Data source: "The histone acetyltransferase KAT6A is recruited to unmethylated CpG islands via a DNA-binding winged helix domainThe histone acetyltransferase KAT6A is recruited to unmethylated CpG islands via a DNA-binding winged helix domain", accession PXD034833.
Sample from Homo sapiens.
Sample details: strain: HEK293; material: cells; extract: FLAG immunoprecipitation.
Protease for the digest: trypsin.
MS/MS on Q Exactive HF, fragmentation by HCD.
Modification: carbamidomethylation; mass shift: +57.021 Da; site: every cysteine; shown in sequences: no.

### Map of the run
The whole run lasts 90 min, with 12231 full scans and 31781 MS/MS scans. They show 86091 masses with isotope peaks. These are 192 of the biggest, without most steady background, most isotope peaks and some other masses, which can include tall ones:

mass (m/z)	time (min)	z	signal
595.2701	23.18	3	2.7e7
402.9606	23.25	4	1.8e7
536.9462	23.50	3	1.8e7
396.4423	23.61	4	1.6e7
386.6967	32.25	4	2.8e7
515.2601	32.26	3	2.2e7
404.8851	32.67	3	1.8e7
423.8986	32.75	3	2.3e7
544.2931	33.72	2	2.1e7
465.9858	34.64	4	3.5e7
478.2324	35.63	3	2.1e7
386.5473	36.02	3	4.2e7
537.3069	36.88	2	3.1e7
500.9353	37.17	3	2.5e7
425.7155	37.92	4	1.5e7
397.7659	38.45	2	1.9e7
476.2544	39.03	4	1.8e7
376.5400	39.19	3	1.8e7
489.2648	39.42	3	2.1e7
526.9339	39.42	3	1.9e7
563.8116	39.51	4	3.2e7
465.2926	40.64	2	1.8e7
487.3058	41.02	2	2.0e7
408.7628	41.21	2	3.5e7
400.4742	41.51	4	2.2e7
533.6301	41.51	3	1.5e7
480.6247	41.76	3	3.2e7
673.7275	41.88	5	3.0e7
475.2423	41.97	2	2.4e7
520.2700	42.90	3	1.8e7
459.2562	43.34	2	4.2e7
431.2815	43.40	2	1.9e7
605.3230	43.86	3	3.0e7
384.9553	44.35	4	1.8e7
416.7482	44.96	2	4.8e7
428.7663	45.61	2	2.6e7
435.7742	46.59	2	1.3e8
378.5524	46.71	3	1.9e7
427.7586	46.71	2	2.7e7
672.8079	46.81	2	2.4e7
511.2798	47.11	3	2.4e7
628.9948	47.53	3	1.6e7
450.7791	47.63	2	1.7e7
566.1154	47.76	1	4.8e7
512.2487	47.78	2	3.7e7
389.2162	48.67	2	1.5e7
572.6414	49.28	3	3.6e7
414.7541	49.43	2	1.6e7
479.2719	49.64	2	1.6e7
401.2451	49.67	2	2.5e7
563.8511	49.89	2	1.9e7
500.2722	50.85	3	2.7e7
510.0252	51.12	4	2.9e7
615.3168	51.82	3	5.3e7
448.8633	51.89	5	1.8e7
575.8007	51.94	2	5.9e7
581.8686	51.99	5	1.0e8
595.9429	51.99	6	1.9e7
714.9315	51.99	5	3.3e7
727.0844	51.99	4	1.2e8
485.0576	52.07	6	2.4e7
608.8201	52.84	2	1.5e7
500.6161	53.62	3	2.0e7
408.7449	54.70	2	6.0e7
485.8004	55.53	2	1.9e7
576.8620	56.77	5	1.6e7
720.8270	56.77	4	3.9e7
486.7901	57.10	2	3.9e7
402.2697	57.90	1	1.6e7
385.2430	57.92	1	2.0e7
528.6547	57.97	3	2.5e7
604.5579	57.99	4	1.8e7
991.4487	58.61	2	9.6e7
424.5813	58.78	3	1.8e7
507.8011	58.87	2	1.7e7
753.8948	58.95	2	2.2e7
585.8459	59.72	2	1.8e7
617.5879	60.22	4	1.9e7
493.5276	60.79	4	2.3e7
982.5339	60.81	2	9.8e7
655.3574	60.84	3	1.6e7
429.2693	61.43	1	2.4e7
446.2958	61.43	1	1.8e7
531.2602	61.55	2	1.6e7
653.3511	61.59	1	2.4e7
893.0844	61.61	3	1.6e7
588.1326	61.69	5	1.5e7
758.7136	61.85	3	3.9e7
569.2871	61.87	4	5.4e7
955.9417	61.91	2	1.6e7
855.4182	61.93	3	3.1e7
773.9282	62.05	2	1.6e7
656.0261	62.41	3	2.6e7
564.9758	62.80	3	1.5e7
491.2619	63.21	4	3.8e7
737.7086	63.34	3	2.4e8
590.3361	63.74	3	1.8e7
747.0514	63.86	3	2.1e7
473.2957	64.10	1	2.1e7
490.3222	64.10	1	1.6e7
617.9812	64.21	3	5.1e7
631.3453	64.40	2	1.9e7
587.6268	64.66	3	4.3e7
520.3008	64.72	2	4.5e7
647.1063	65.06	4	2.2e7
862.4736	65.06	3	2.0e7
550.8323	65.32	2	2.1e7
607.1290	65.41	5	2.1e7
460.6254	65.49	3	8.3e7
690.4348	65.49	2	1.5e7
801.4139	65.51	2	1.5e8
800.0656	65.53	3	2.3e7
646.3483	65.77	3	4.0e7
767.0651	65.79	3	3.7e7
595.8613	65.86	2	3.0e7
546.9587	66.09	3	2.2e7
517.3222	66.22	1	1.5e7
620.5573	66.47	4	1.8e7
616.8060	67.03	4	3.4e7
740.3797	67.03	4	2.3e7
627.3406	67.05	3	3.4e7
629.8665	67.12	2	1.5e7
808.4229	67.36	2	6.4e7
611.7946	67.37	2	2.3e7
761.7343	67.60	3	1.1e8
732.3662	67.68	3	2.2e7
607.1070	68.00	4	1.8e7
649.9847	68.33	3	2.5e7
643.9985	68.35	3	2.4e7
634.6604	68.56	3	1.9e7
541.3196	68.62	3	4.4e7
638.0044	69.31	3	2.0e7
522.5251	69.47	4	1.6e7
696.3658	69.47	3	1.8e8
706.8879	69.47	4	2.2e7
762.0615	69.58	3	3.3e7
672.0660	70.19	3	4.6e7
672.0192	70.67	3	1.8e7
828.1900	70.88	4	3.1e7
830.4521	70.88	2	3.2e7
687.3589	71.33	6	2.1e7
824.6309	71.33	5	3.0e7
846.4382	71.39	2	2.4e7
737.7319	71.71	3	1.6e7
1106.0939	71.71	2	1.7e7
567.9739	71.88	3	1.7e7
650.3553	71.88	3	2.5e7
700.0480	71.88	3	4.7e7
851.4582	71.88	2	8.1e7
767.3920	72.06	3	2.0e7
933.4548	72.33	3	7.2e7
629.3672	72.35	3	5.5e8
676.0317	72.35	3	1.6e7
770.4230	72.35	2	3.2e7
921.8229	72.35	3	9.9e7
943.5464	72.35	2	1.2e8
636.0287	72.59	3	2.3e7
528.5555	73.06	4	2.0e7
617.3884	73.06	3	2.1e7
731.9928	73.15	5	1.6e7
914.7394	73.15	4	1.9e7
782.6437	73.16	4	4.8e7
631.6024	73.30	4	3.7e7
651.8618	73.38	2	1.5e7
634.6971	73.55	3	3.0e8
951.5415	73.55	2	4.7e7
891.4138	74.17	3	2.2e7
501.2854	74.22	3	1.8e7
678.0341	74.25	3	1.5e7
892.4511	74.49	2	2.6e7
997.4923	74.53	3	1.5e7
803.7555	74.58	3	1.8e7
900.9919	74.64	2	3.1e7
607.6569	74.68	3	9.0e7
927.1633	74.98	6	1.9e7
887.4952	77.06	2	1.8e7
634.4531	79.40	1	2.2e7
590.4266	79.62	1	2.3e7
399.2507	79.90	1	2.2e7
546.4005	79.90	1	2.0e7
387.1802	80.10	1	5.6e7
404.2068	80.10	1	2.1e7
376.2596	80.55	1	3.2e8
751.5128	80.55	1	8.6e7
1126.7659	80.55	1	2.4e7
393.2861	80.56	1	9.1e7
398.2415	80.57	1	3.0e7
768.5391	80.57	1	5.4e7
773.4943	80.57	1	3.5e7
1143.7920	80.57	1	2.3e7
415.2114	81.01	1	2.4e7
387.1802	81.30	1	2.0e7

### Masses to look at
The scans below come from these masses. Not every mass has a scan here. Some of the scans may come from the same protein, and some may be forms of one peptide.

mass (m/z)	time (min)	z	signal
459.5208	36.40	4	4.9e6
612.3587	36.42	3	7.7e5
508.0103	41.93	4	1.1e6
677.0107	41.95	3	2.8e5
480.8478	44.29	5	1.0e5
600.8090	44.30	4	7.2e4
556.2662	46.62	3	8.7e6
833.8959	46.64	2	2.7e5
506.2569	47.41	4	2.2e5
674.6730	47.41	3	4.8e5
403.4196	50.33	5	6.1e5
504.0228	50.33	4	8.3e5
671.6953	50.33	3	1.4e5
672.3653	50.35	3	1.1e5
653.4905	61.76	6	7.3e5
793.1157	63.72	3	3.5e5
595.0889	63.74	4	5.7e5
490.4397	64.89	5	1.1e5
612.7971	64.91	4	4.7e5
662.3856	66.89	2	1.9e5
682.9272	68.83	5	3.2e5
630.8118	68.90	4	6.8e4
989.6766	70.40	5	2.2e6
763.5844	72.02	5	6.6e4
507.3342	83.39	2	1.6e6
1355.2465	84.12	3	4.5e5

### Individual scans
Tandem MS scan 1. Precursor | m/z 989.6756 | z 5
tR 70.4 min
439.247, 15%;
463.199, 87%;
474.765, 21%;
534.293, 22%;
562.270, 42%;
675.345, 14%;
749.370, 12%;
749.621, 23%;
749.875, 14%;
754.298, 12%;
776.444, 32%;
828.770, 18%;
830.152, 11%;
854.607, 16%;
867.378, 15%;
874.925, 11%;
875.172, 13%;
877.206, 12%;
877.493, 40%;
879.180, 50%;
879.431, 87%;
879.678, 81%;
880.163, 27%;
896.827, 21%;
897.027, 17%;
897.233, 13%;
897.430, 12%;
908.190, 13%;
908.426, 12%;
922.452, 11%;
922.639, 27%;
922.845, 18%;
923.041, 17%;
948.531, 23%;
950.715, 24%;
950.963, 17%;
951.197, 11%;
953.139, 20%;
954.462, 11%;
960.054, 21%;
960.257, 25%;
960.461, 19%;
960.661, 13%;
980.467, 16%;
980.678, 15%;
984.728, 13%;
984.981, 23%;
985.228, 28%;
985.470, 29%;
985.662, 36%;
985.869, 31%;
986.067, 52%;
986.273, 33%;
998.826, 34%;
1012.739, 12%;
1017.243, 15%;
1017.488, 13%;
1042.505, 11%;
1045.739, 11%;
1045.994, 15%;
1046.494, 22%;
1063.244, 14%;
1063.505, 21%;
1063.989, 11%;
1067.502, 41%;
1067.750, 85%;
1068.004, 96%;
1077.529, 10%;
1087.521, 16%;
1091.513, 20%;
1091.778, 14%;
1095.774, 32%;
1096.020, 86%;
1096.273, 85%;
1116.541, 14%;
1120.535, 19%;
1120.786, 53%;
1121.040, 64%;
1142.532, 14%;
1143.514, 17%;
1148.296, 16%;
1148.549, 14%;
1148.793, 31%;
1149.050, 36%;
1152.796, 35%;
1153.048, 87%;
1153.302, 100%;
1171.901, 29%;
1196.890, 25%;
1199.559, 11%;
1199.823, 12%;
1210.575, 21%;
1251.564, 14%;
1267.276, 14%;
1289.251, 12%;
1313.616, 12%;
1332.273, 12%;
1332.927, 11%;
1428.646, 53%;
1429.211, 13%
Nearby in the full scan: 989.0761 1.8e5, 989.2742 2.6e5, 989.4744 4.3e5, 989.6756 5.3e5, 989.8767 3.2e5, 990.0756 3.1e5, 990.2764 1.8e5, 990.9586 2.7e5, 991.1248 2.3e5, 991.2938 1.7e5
Leading candidate: none found

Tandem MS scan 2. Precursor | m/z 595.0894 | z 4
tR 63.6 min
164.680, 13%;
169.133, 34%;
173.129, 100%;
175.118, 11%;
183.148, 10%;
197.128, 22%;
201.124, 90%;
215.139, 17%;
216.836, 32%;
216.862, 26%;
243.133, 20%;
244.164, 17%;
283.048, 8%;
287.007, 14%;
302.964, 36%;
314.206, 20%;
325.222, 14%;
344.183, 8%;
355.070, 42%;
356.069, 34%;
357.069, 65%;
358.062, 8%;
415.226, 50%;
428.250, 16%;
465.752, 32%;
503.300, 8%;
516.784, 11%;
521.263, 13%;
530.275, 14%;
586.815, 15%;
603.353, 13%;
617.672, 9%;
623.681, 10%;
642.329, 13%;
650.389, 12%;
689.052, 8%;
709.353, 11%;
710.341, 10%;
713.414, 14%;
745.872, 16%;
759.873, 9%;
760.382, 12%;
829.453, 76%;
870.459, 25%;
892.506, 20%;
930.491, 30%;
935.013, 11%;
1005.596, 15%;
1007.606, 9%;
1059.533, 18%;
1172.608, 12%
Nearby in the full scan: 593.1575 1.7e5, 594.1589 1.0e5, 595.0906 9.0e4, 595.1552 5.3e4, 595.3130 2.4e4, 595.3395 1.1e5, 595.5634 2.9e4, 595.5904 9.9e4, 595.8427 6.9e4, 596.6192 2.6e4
Leading candidate: SLLPVKPVEIEIETPEQAKTR
How sure: 0.90
Not ruled out: none found
From: DNA repair protein complementing XP-C cells (XPC, Q01831)
Peaks accounted for: y1+ at 175.118, y5+ at 603.353, y7+ at 829.453, y7++ at 415.226, y8+ at 930.491, y8++ at 465.752, y9+ at 1059.533, y9++ at 530.275, y10+ at 1172.608, y10++ at 586.815, y15++ at 870.459, y18++++ at 516.784, b2+ at 201.124, b3+ at 314.206, y9-H2O++ at 521.263, y11-H2O++ at 642.329, a2+ at 173.129, int(PV-CO) at 169.133, int(PV) at 197.128, int(EI-CO) at 215.139, int(EI) at 243.133, int(PVK) at 325.222, int(IET) at 344.183, int(PVKPVE) at 650.389

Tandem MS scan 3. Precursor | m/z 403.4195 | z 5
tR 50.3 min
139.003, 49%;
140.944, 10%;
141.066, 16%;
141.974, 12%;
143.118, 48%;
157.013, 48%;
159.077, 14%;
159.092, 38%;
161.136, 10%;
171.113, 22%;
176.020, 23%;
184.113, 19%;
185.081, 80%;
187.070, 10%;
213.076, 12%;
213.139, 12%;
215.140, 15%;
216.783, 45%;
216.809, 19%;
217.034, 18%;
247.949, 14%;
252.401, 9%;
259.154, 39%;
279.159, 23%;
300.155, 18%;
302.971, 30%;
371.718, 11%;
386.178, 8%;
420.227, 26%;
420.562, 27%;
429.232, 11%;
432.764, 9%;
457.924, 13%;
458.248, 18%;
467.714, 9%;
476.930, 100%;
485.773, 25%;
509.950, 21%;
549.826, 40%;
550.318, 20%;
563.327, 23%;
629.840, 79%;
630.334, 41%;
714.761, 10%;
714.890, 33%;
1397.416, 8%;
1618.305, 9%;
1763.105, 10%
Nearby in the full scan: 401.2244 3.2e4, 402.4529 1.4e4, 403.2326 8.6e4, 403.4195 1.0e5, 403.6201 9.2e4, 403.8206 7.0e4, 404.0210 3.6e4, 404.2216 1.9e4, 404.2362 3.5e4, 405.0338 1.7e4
Leading candidate: LGEWVGLCKIDREGKPR
How sure: 0.99
Not ruled out: none found
From: Small ribosomal subunit protein eS12 (RPS12, P25398)
Peaks accounted for: y6++ at 371.718, y7++ at 429.232, y8++ at 485.773, y9++ at 549.826, y10++ at 629.840, y10+++ at 420.227, y11+++ at 457.924, y12++ at 714.890, y12+++ at 476.930, y13+++ at 509.950, b2+ at 171.113, b3+ at 300.155, a2+ at 143.118, int(GE-CO) at 159.077, int(GE) at 187.070, Imm-W at 159.092, y10+++ isotope at 420.562

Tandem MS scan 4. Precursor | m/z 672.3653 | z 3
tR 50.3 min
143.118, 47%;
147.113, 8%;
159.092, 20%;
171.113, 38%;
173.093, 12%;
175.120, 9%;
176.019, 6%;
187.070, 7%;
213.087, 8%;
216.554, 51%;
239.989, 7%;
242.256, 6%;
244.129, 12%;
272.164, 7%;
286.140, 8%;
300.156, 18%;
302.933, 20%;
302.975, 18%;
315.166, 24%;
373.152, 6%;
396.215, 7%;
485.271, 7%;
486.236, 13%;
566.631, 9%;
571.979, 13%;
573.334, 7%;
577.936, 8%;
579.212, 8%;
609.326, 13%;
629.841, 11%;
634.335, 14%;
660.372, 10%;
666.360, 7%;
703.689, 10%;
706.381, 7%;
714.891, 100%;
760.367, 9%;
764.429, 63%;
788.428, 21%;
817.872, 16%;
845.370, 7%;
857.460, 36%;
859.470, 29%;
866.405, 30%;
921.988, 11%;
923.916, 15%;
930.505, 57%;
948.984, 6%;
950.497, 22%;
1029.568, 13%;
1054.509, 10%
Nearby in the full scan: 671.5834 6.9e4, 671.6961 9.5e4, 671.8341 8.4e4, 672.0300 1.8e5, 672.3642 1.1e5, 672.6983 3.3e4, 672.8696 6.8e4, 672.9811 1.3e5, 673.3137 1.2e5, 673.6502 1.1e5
Leading candidate: LGEWVGLCKIDREGKPR via the M+2 peak
How sure: 0.99
Not ruled out: none found
From: Small ribosomal subunit protein eS12 (RPS12, P25398)
Peaks accounted for: y1+ at 175.120, y7+ at 857.460, y10++ at 629.841, y12++ at 714.891, y13++ at 764.429, y14+++ at 571.979, y15++ at 921.988, y16++ at 950.497, b2+ at 171.113, b3+ at 300.156, b4+ at 486.236, y12-NH3++ at 706.381, a2+ at 143.118, a3+ at 272.164, int(GE) at 187.070, int(EGK) at 315.166, int(GEW) at 373.152, Imm-W at 159.092

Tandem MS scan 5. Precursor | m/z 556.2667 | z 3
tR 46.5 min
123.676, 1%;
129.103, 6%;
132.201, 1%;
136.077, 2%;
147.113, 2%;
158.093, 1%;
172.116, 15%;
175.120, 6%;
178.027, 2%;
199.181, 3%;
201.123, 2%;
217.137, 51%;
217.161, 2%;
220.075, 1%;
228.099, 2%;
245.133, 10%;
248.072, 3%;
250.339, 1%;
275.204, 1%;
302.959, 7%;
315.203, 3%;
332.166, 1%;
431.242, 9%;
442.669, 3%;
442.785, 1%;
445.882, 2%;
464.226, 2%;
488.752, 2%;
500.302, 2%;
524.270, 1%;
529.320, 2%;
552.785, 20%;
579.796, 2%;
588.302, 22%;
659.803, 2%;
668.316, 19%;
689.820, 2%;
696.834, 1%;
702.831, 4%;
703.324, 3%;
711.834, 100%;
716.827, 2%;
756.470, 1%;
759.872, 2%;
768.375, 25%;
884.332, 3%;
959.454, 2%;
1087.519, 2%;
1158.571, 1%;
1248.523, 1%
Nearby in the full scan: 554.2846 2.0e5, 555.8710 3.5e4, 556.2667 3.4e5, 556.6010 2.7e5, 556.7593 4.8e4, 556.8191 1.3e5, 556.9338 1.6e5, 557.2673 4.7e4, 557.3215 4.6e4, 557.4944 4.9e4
Leading candidate: MLSCAGADRLQTGMR
How sure: 0.99
Not ruled out: none found
From: Large ribosomal subunit protein uL16 (RPL10, P27635) (or a close relative)
Peaks accounted for: y1+ at 175.120, y4+ at 464.226, y7++ at 431.242, y8++ at 488.752, y9++ at 524.270, y10++ at 552.785, y11++ at 588.302, y12++ at 668.316, y12+++ at 445.882, y13++ at 711.834, y14++ at 768.375, b2+ at 245.133, b3+ at 332.166, y1-NH3+ at 158.093, y8-NH3+ at 959.454, y10-NH3+ at 1087.519, y11-NH3+ at 1158.571, y11-NH3++ at 579.796, y12-NH3++ at 659.803, y13-H2O++ at 702.831, y13-NH3++ at 703.324, y14-NH3++ at 759.872, a2+ at 217.137, int(LS) at 201.123, int(SC-CO) at 220.075, int(SC) at 248.072

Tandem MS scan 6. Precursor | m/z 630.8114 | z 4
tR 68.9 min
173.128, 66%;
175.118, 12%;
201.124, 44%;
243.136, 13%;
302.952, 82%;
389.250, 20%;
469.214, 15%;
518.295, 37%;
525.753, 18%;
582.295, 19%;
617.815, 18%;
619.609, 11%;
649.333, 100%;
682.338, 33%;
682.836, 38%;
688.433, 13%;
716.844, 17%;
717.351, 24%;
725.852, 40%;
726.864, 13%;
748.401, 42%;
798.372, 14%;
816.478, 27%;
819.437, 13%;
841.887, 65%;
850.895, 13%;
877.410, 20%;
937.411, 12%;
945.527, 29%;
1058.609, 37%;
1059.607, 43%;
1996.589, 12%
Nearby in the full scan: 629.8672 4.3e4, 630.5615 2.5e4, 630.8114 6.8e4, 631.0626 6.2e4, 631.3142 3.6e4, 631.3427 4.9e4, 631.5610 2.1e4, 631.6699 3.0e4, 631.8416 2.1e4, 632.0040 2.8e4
Leading candidate: EREEQQHLLAESYSAVMELTR via the M+1 peak
How sure: 0.99
Not ruled out: none found
From: Microtubule cross-linking factor 2 (MTCL2, O94964)
Peaks accounted for: y1+ at 175.118, y3+ at 389.250, y4+ at 518.295, y5+ at 649.333, y6+ at 748.401, y7+ at 819.437, b7+ at 937.411, b7++ at 469.214, b8++ at 525.753, b9++ at 582.295, b10++ at 617.815, b11++ at 682.338, b12++ at 725.852, b14++ at 850.895, y13-NH3++ at 726.864, b12-H2O++ at 716.844, b13-H2O++ at 798.372, b14-H2O++ at 841.887, b15-H2O++ at 877.410, int(EL) at 243.136, b11++ isotope at 682.836, b12-H2O++ isotope at 717.351

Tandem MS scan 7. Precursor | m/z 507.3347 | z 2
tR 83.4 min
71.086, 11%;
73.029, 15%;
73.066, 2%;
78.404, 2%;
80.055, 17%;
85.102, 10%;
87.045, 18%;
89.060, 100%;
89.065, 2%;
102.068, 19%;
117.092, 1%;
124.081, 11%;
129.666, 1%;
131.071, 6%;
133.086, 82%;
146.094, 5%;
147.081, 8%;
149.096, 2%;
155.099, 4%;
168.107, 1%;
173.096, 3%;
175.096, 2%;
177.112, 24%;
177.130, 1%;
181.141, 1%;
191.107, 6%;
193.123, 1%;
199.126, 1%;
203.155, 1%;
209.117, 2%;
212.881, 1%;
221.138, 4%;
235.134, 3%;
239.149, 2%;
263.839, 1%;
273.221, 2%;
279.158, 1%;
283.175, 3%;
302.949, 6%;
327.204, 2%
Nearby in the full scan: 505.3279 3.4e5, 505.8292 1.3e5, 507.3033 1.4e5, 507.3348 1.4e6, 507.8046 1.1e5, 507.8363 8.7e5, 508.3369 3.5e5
Leading candidate: unidentified

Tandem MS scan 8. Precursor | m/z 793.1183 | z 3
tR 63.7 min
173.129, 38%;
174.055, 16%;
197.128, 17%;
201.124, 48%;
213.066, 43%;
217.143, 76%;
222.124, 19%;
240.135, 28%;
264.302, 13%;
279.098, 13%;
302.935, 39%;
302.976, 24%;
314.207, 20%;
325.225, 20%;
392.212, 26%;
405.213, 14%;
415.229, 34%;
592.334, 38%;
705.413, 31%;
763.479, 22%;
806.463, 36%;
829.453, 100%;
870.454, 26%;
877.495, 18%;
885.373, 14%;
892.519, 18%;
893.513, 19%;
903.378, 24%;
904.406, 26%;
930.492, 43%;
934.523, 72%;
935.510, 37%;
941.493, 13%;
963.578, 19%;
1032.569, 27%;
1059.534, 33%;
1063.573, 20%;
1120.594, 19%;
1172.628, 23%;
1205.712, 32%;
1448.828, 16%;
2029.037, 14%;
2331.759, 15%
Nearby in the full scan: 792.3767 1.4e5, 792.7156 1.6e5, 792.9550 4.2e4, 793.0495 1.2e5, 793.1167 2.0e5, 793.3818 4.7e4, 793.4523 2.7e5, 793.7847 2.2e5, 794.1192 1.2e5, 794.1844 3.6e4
The same neutral mass as scan 2, in a different charge state and at about the same time. Recurring here: scan 2's b2+, b3+, y7+, y7++, y8+, y9+, y10+ and y15++.
Leading candidate: SLLPVKPVEIEIETPEQAKTR
How sure: 0.90
Not ruled out: none found
From: DNA repair protein complementing XP-C cells (XPC, Q01831)
Peaks accounted for: y7+ at 829.453, y7++ at 415.229, y8+ at 930.492, y9+ at 1059.534, y10+ at 1172.628, y15++ at 870.454, y16++ at 934.523, y18++ at 1032.569, b2+ at 201.124, b3+ at 314.207, b9+ at 963.578, b11+ at 1205.712, a2+ at 173.129, int(PV) at 197.128, int(PVK) at 325.225

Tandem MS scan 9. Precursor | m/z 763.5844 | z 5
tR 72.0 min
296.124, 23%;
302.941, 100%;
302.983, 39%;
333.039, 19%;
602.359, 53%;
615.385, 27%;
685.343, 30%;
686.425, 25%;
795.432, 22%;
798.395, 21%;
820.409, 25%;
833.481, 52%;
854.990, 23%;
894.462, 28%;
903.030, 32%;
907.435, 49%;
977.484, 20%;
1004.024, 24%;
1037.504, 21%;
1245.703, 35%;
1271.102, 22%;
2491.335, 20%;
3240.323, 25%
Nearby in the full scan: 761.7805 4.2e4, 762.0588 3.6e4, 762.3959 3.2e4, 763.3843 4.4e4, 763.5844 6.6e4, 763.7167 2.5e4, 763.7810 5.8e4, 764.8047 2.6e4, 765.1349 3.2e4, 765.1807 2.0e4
Leading candidate: RPEAAKEEAAWASSSAGNPADGLATEPESVFALDVLR via the M+1 peak
How sure: 0.60
Not ruled out: none found
From: Surfeit locus protein 6 (SURF6, O75683), if the peptide is right
Peaks accounted for: y5+ at 615.385, y6+ at 686.425, y7+ at 833.481, y11+ at 1245.703, b18++ at 907.435

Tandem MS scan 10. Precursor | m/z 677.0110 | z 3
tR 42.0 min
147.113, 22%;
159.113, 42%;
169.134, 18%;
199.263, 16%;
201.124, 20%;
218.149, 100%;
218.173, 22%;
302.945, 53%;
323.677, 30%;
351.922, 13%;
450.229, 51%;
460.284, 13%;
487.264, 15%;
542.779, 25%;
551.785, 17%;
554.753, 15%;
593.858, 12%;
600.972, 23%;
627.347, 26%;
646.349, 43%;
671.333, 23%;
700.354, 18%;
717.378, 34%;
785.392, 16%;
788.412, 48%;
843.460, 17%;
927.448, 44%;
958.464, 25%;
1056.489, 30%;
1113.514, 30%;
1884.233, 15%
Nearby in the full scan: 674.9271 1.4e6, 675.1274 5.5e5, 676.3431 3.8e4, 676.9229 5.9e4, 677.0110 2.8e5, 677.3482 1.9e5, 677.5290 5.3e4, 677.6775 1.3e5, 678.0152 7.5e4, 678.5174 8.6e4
Leading candidate: LDELRGQDEGKAQELEAK
How sure: 0.99
Not ruled out: none found
From: Surfeit locus protein 6 (SURF6, O75683)
Peaks accounted for: y1+ at 147.113, y2+ at 218.149, y4+ at 460.284, y6+ at 717.378, y7+ at 788.412, y9++ at 487.264, y10++ at 551.785, y16+++ at 600.972, y17++ at 958.464, b5+ at 627.347, b8+ at 927.448, b9+ at 1056.489, b10+ at 1113.514, b14++ at 785.392, y6-NH3+ at 700.354, y10-H2O++ at 542.779, a2+ at 201.124, prec-NH3+++ at 671.333

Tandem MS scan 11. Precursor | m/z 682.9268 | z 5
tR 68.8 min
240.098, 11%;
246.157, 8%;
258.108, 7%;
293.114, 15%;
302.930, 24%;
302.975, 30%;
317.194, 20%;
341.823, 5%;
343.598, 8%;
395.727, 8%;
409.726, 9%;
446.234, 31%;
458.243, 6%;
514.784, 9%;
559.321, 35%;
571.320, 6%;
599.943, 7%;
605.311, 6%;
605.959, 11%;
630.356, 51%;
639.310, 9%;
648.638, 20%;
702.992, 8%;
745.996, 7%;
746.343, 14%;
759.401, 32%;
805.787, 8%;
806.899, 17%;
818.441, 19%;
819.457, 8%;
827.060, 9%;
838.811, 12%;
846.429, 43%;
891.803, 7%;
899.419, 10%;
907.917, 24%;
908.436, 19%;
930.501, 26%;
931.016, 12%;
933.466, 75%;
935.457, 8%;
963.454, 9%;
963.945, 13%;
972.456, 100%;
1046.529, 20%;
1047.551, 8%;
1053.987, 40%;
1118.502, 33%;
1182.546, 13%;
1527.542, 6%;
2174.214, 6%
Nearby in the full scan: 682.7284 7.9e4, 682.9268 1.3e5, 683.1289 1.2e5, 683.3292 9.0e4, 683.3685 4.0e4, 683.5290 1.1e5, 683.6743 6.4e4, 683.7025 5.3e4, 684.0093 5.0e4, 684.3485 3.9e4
Leading candidate: KAKVDEFPLCGHMVSDEYEQLSSEALEAAR via the M+1 peak
How sure: 0.99
Not ruled out: none found
From: Large ribosomal subunit protein uL16 (RPL10, P27635)
Peaks accounted for: y2+ at 246.157, y3+ at 317.194, y4+ at 446.234, y5+ at 559.321, y6+ at 630.356, y7+ at 759.401, y8+ at 846.429, y9+ at 933.466, y16++ at 899.419, b7+ at 818.441, b7++ at 409.726, b8++ at 458.243, b9++ at 514.784, b14++ at 806.899, b16++ at 907.917, b17++ at 972.456, b17+++ at 648.638, b18++ at 1053.987, b18+++ at 702.992, b19++ at 1118.502, b19+++ at 745.996, b20++ at 1182.546, b17-H2O++ at 963.454, b17-NH3++ at 963.945, int(EQ-H2O) at 240.098, int(EQ) at 258.108, int(EY) at 293.114

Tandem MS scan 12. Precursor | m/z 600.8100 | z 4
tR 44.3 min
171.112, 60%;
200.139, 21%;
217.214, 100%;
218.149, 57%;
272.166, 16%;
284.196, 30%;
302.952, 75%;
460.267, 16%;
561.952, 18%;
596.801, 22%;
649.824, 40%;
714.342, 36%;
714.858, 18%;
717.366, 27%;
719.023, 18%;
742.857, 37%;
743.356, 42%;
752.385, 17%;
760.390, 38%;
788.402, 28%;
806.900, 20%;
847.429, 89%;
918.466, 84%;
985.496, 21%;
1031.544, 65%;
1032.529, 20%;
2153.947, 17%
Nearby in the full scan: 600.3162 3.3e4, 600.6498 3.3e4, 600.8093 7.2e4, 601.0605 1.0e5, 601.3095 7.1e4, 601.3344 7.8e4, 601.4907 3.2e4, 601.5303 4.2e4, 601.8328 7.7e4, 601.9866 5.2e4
Compared with scan 10, this peptide measures about 371.20 Da heavier. The peaks in common include that scan's y2+, y6+ and y7+.
Leading candidate: QSRLDELRGQDEGKAQELEAK
How sure: 0.90
Not ruled out: none found
From: Surfeit locus protein 6 (SURF6, O75683)
Peaks accounted for: y2+ at 218.149, y4+ at 460.267, y6+ at 717.366, y7+ at 788.402, b11++ at 649.824, b12++ at 714.342, b13++ at 742.857, b14++ at 806.900, b15+++ at 561.952, y2-H2O+ at 200.139, b13++ isotope at 743.356

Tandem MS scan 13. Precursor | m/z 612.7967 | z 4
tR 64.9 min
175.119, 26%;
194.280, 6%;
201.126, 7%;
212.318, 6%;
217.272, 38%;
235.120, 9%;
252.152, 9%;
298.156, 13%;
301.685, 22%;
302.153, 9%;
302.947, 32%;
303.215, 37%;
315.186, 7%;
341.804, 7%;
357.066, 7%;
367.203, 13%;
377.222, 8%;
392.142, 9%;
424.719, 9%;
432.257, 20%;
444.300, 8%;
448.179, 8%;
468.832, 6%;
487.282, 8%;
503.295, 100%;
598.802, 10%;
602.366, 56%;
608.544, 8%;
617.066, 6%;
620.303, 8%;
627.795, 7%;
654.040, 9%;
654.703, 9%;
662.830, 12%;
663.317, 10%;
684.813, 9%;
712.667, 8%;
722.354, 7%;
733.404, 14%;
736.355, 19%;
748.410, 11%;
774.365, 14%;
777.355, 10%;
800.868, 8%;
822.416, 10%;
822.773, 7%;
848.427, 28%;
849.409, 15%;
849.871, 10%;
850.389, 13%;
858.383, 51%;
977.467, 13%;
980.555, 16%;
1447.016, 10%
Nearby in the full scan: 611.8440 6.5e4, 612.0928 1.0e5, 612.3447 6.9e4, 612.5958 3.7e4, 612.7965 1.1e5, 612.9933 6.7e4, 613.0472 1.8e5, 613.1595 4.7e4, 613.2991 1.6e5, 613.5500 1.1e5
Leading candidate: KWGFTKFNADEFEDMVAEKR
How sure: 0.99
Not ruled out: none found
From: Large ribosomal subunit protein uL16 (RPL10, P27635)
Peaks accounted for: y1+ at 175.119, y2+ at 303.215, y3+ at 432.257, y4+ at 503.295, y4++ at 252.152, y5+ at 602.366, y5++ at 301.685, y6+ at 733.404, y6++ at 367.203, y7+ at 848.427, y7++ at 424.719, y8+ at 977.467, y11++ at 684.813, y13++ at 777.355, b2+ at 315.186, b6+ at 748.410, b11++ at 662.830, b12++ at 736.355, b13++ at 800.868, b14++ at 858.383, b2-NH3+ at 298.156, b5-NH3++ at 302.153, b14-NH3++ at 849.871, prec-NH3++++ at 608.544, int(FTK) at 377.222

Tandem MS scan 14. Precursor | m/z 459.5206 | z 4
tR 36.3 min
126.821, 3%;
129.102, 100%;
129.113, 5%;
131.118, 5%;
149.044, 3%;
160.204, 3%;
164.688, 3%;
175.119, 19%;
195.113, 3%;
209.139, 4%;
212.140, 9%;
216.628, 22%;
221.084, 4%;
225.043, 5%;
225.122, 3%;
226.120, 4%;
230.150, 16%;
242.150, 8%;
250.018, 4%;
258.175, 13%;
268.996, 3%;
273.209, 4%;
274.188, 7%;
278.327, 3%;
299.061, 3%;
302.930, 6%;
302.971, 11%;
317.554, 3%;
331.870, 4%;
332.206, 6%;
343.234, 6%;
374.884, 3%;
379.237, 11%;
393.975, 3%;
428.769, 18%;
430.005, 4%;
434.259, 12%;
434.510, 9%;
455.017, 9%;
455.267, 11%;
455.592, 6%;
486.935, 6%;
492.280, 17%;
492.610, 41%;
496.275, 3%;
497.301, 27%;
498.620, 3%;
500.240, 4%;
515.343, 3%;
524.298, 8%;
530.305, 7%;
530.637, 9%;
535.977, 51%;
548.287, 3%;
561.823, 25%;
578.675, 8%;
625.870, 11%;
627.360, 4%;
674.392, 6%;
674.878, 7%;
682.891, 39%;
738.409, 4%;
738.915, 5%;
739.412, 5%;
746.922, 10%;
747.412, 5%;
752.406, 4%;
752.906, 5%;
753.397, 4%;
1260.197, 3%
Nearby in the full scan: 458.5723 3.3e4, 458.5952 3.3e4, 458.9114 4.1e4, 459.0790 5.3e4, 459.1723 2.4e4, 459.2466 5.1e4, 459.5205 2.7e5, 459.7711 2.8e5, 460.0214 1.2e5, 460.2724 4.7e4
Leading candidate: TKLQNKEHVIEALRR
How sure: 0.99
Not ruled out: none found
From: Large ribosomal subunit protein uL16 (RPL10, P27635)
Peaks accounted for: y1+ at 175.119, y4+ at 515.343, y4++ at 258.175, y6++ at 379.237, y7++ at 428.769, y8++ at 497.301, y8+++ at 331.870, y9++ at 561.823, y9+++ at 374.884, y10++ at 625.870, y11++ at 682.891, y11+++ at 455.592, y12++ at 746.922, y13+++ at 535.977, y14+++ at 578.675, y14++++ at 434.259, b2+ at 230.150, b3+ at 343.234, y5-NH3+ at 627.360, y12-NH3++ at 738.409, b2-H2O+ at 212.140, prec-H2O++++ at 455.017, prec-NH3++++ at 455.267, int(LQ) at 242.150, Imm-R at 129.113, y14++++ isotope at 434.510, y12-NH3++ isotope at 738.915, y12-NH3++ 2nd isotope at 739.412

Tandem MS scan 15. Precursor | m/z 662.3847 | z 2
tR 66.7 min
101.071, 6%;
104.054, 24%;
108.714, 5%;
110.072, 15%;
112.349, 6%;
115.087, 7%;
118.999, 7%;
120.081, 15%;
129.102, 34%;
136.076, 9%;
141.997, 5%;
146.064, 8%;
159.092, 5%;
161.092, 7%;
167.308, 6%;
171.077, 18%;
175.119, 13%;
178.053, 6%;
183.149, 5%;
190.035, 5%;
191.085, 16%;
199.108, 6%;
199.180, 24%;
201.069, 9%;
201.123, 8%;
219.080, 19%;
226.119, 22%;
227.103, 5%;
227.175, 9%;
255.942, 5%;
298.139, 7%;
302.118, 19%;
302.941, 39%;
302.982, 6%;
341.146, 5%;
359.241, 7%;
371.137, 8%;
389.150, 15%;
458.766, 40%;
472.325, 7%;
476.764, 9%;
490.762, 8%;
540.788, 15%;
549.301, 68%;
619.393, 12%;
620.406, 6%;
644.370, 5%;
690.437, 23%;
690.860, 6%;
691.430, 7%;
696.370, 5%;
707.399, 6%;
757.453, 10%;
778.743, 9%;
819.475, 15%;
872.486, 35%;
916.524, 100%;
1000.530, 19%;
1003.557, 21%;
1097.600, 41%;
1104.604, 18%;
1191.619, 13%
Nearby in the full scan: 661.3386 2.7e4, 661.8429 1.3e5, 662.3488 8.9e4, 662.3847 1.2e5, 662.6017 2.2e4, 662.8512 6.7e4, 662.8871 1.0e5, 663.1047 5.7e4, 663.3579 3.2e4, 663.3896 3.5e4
Leading candidate: ILPQDLERAGLV
How sure: 0.90
Not ruled out: none found
From: Surfeit locus protein 6 (SURF6, O75683)
Peaks accounted for: y6+ at 644.370, y7+ at 757.453, y8+ at 872.486, y9+ at 1000.530, y10+ at 1097.600, y10++ at 549.301, b2+ at 227.175, y10-NH3++ at 540.788, a2+ at 199.180, int(PQD) at 341.146, Imm-Q at 101.071
Probably mixed in: MSTSPEAFLALR/2 at m/z 661.85, with y1+ at 175.119, b2+ at 219.080, y3+ at 359.241, y4+ at 472.325, y5+ at 619.393, y7+ at 819.475, y8+ at 916.524, y9+ at 1003.557, y10+ at 1104.604

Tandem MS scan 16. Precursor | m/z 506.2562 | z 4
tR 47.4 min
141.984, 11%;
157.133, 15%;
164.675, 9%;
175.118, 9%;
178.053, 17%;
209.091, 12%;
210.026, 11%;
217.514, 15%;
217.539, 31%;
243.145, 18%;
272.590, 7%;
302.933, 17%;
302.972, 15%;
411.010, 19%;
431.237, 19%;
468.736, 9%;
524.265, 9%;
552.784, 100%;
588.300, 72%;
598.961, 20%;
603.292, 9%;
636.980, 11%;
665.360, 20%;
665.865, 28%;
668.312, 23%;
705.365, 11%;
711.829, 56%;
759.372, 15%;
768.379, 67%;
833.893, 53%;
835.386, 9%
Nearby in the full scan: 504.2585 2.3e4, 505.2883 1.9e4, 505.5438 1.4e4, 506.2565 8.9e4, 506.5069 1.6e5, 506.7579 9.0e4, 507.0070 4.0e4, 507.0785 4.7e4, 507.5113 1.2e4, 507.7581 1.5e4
Against scan 5, the neutral mass is about 355.22 Da heavier. Recurring here: that scan's y1+, y7++, y9++, y10++, y11++, y12++, y13++ and y14++.
Leading candidate: INKMLSCAGADRLQTGMR
How sure: 0.99
Not ruled out: none found
From: Large ribosomal subunit protein uL16 (RPL10, P27635) (or a close relative)
Peaks accounted for: y1+ at 175.118, y6+ at 705.365, y7++ at 431.237, y9++ at 524.265, y10++ at 552.784, y11++ at 588.300, y12++ at 668.312, y13++ at 711.829, y14++ at 768.379, y15++ at 833.893, y16+++ at 598.961, y17+++ at 636.980, y14-H2O++ at 759.372, int(NK) at 243.145

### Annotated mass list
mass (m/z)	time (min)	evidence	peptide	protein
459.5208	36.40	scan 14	TKLQNKEHVIEALRR	RPL10
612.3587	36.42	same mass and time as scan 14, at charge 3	TKLQNKEHVIEALRR	RPL10
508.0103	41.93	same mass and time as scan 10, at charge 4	LDELRGQDEGKAQELEAK	SURF6
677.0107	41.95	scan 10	LDELRGQDEGKAQELEAK	SURF6
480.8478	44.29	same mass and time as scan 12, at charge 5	QSRLDELRGQDEGKAQELEAK	SURF6
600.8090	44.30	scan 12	QSRLDELRGQDEGKAQELEAK	SURF6
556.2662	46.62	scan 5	MLSCAGADRLQTGMR	RPL10 (or a close relative)
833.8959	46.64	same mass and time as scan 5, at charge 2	MLSCAGADRLQTGMR	RPL10 (or a close relative)
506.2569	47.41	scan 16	INKMLSCAGADRLQTGMR	RPL10 (or a close relative)
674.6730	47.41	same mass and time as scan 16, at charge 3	INKMLSCAGADRLQTGMR	RPL10 (or a close relative)
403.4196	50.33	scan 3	LGEWVGLCKIDREGKPR	RPS12
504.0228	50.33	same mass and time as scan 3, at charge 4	LGEWVGLCKIDREGKPR	RPS12
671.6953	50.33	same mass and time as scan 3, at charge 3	LGEWVGLCKIDREGKPR	RPS12
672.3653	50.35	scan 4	LGEWVGLCKIDREGKPR via the M+2 peak	RPS12
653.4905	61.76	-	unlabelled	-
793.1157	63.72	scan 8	SLLPVKPVEIEIETPEQAKTR	XPC
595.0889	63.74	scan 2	SLLPVKPVEIEIETPEQAKTR	XPC
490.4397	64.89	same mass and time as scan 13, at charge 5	KWGFTKFNADEFEDMVAEKR	RPL10
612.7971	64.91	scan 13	KWGFTKFNADEFEDMVAEKR	RPL10
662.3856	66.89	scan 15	ILPQDLERAGLV	SURF6
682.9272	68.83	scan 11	KAKVDEFPLCGHMVSDEYEQLSSEALEAAR via the M+1 peak	RPL10
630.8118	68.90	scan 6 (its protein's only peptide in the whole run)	EREEQQHLLAESYSAVMELTR via the M+1 peak	MTCL2 (rests on one peptide)
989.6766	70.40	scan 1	unlabelled	-
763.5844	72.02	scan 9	RPEAAKEEAAWASSSAGNPADGLATEPESVFALDVLR via the M+1 peak (uncertain)	SURF6, if the peptide is right
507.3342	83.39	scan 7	unlabelled	-
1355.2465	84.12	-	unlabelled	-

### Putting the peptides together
- Scans 5, 11, 13, 14 and 16: 5 peptides of Large ribosomal subunit protein uL16 (RPL10, P27635). These scans cover residues 40-69, 99-116, 140-154 and 170-189 of its 214 residues. 2 of the peptides could also come from a close relative.
- Scans 10, 12 and 15: 3 peptides of Surfeit locus protein 6 (SURF6, O75683). These scans cover residues 247-267 and 350-361 of its 361 residues. Scan 9 may belong here too.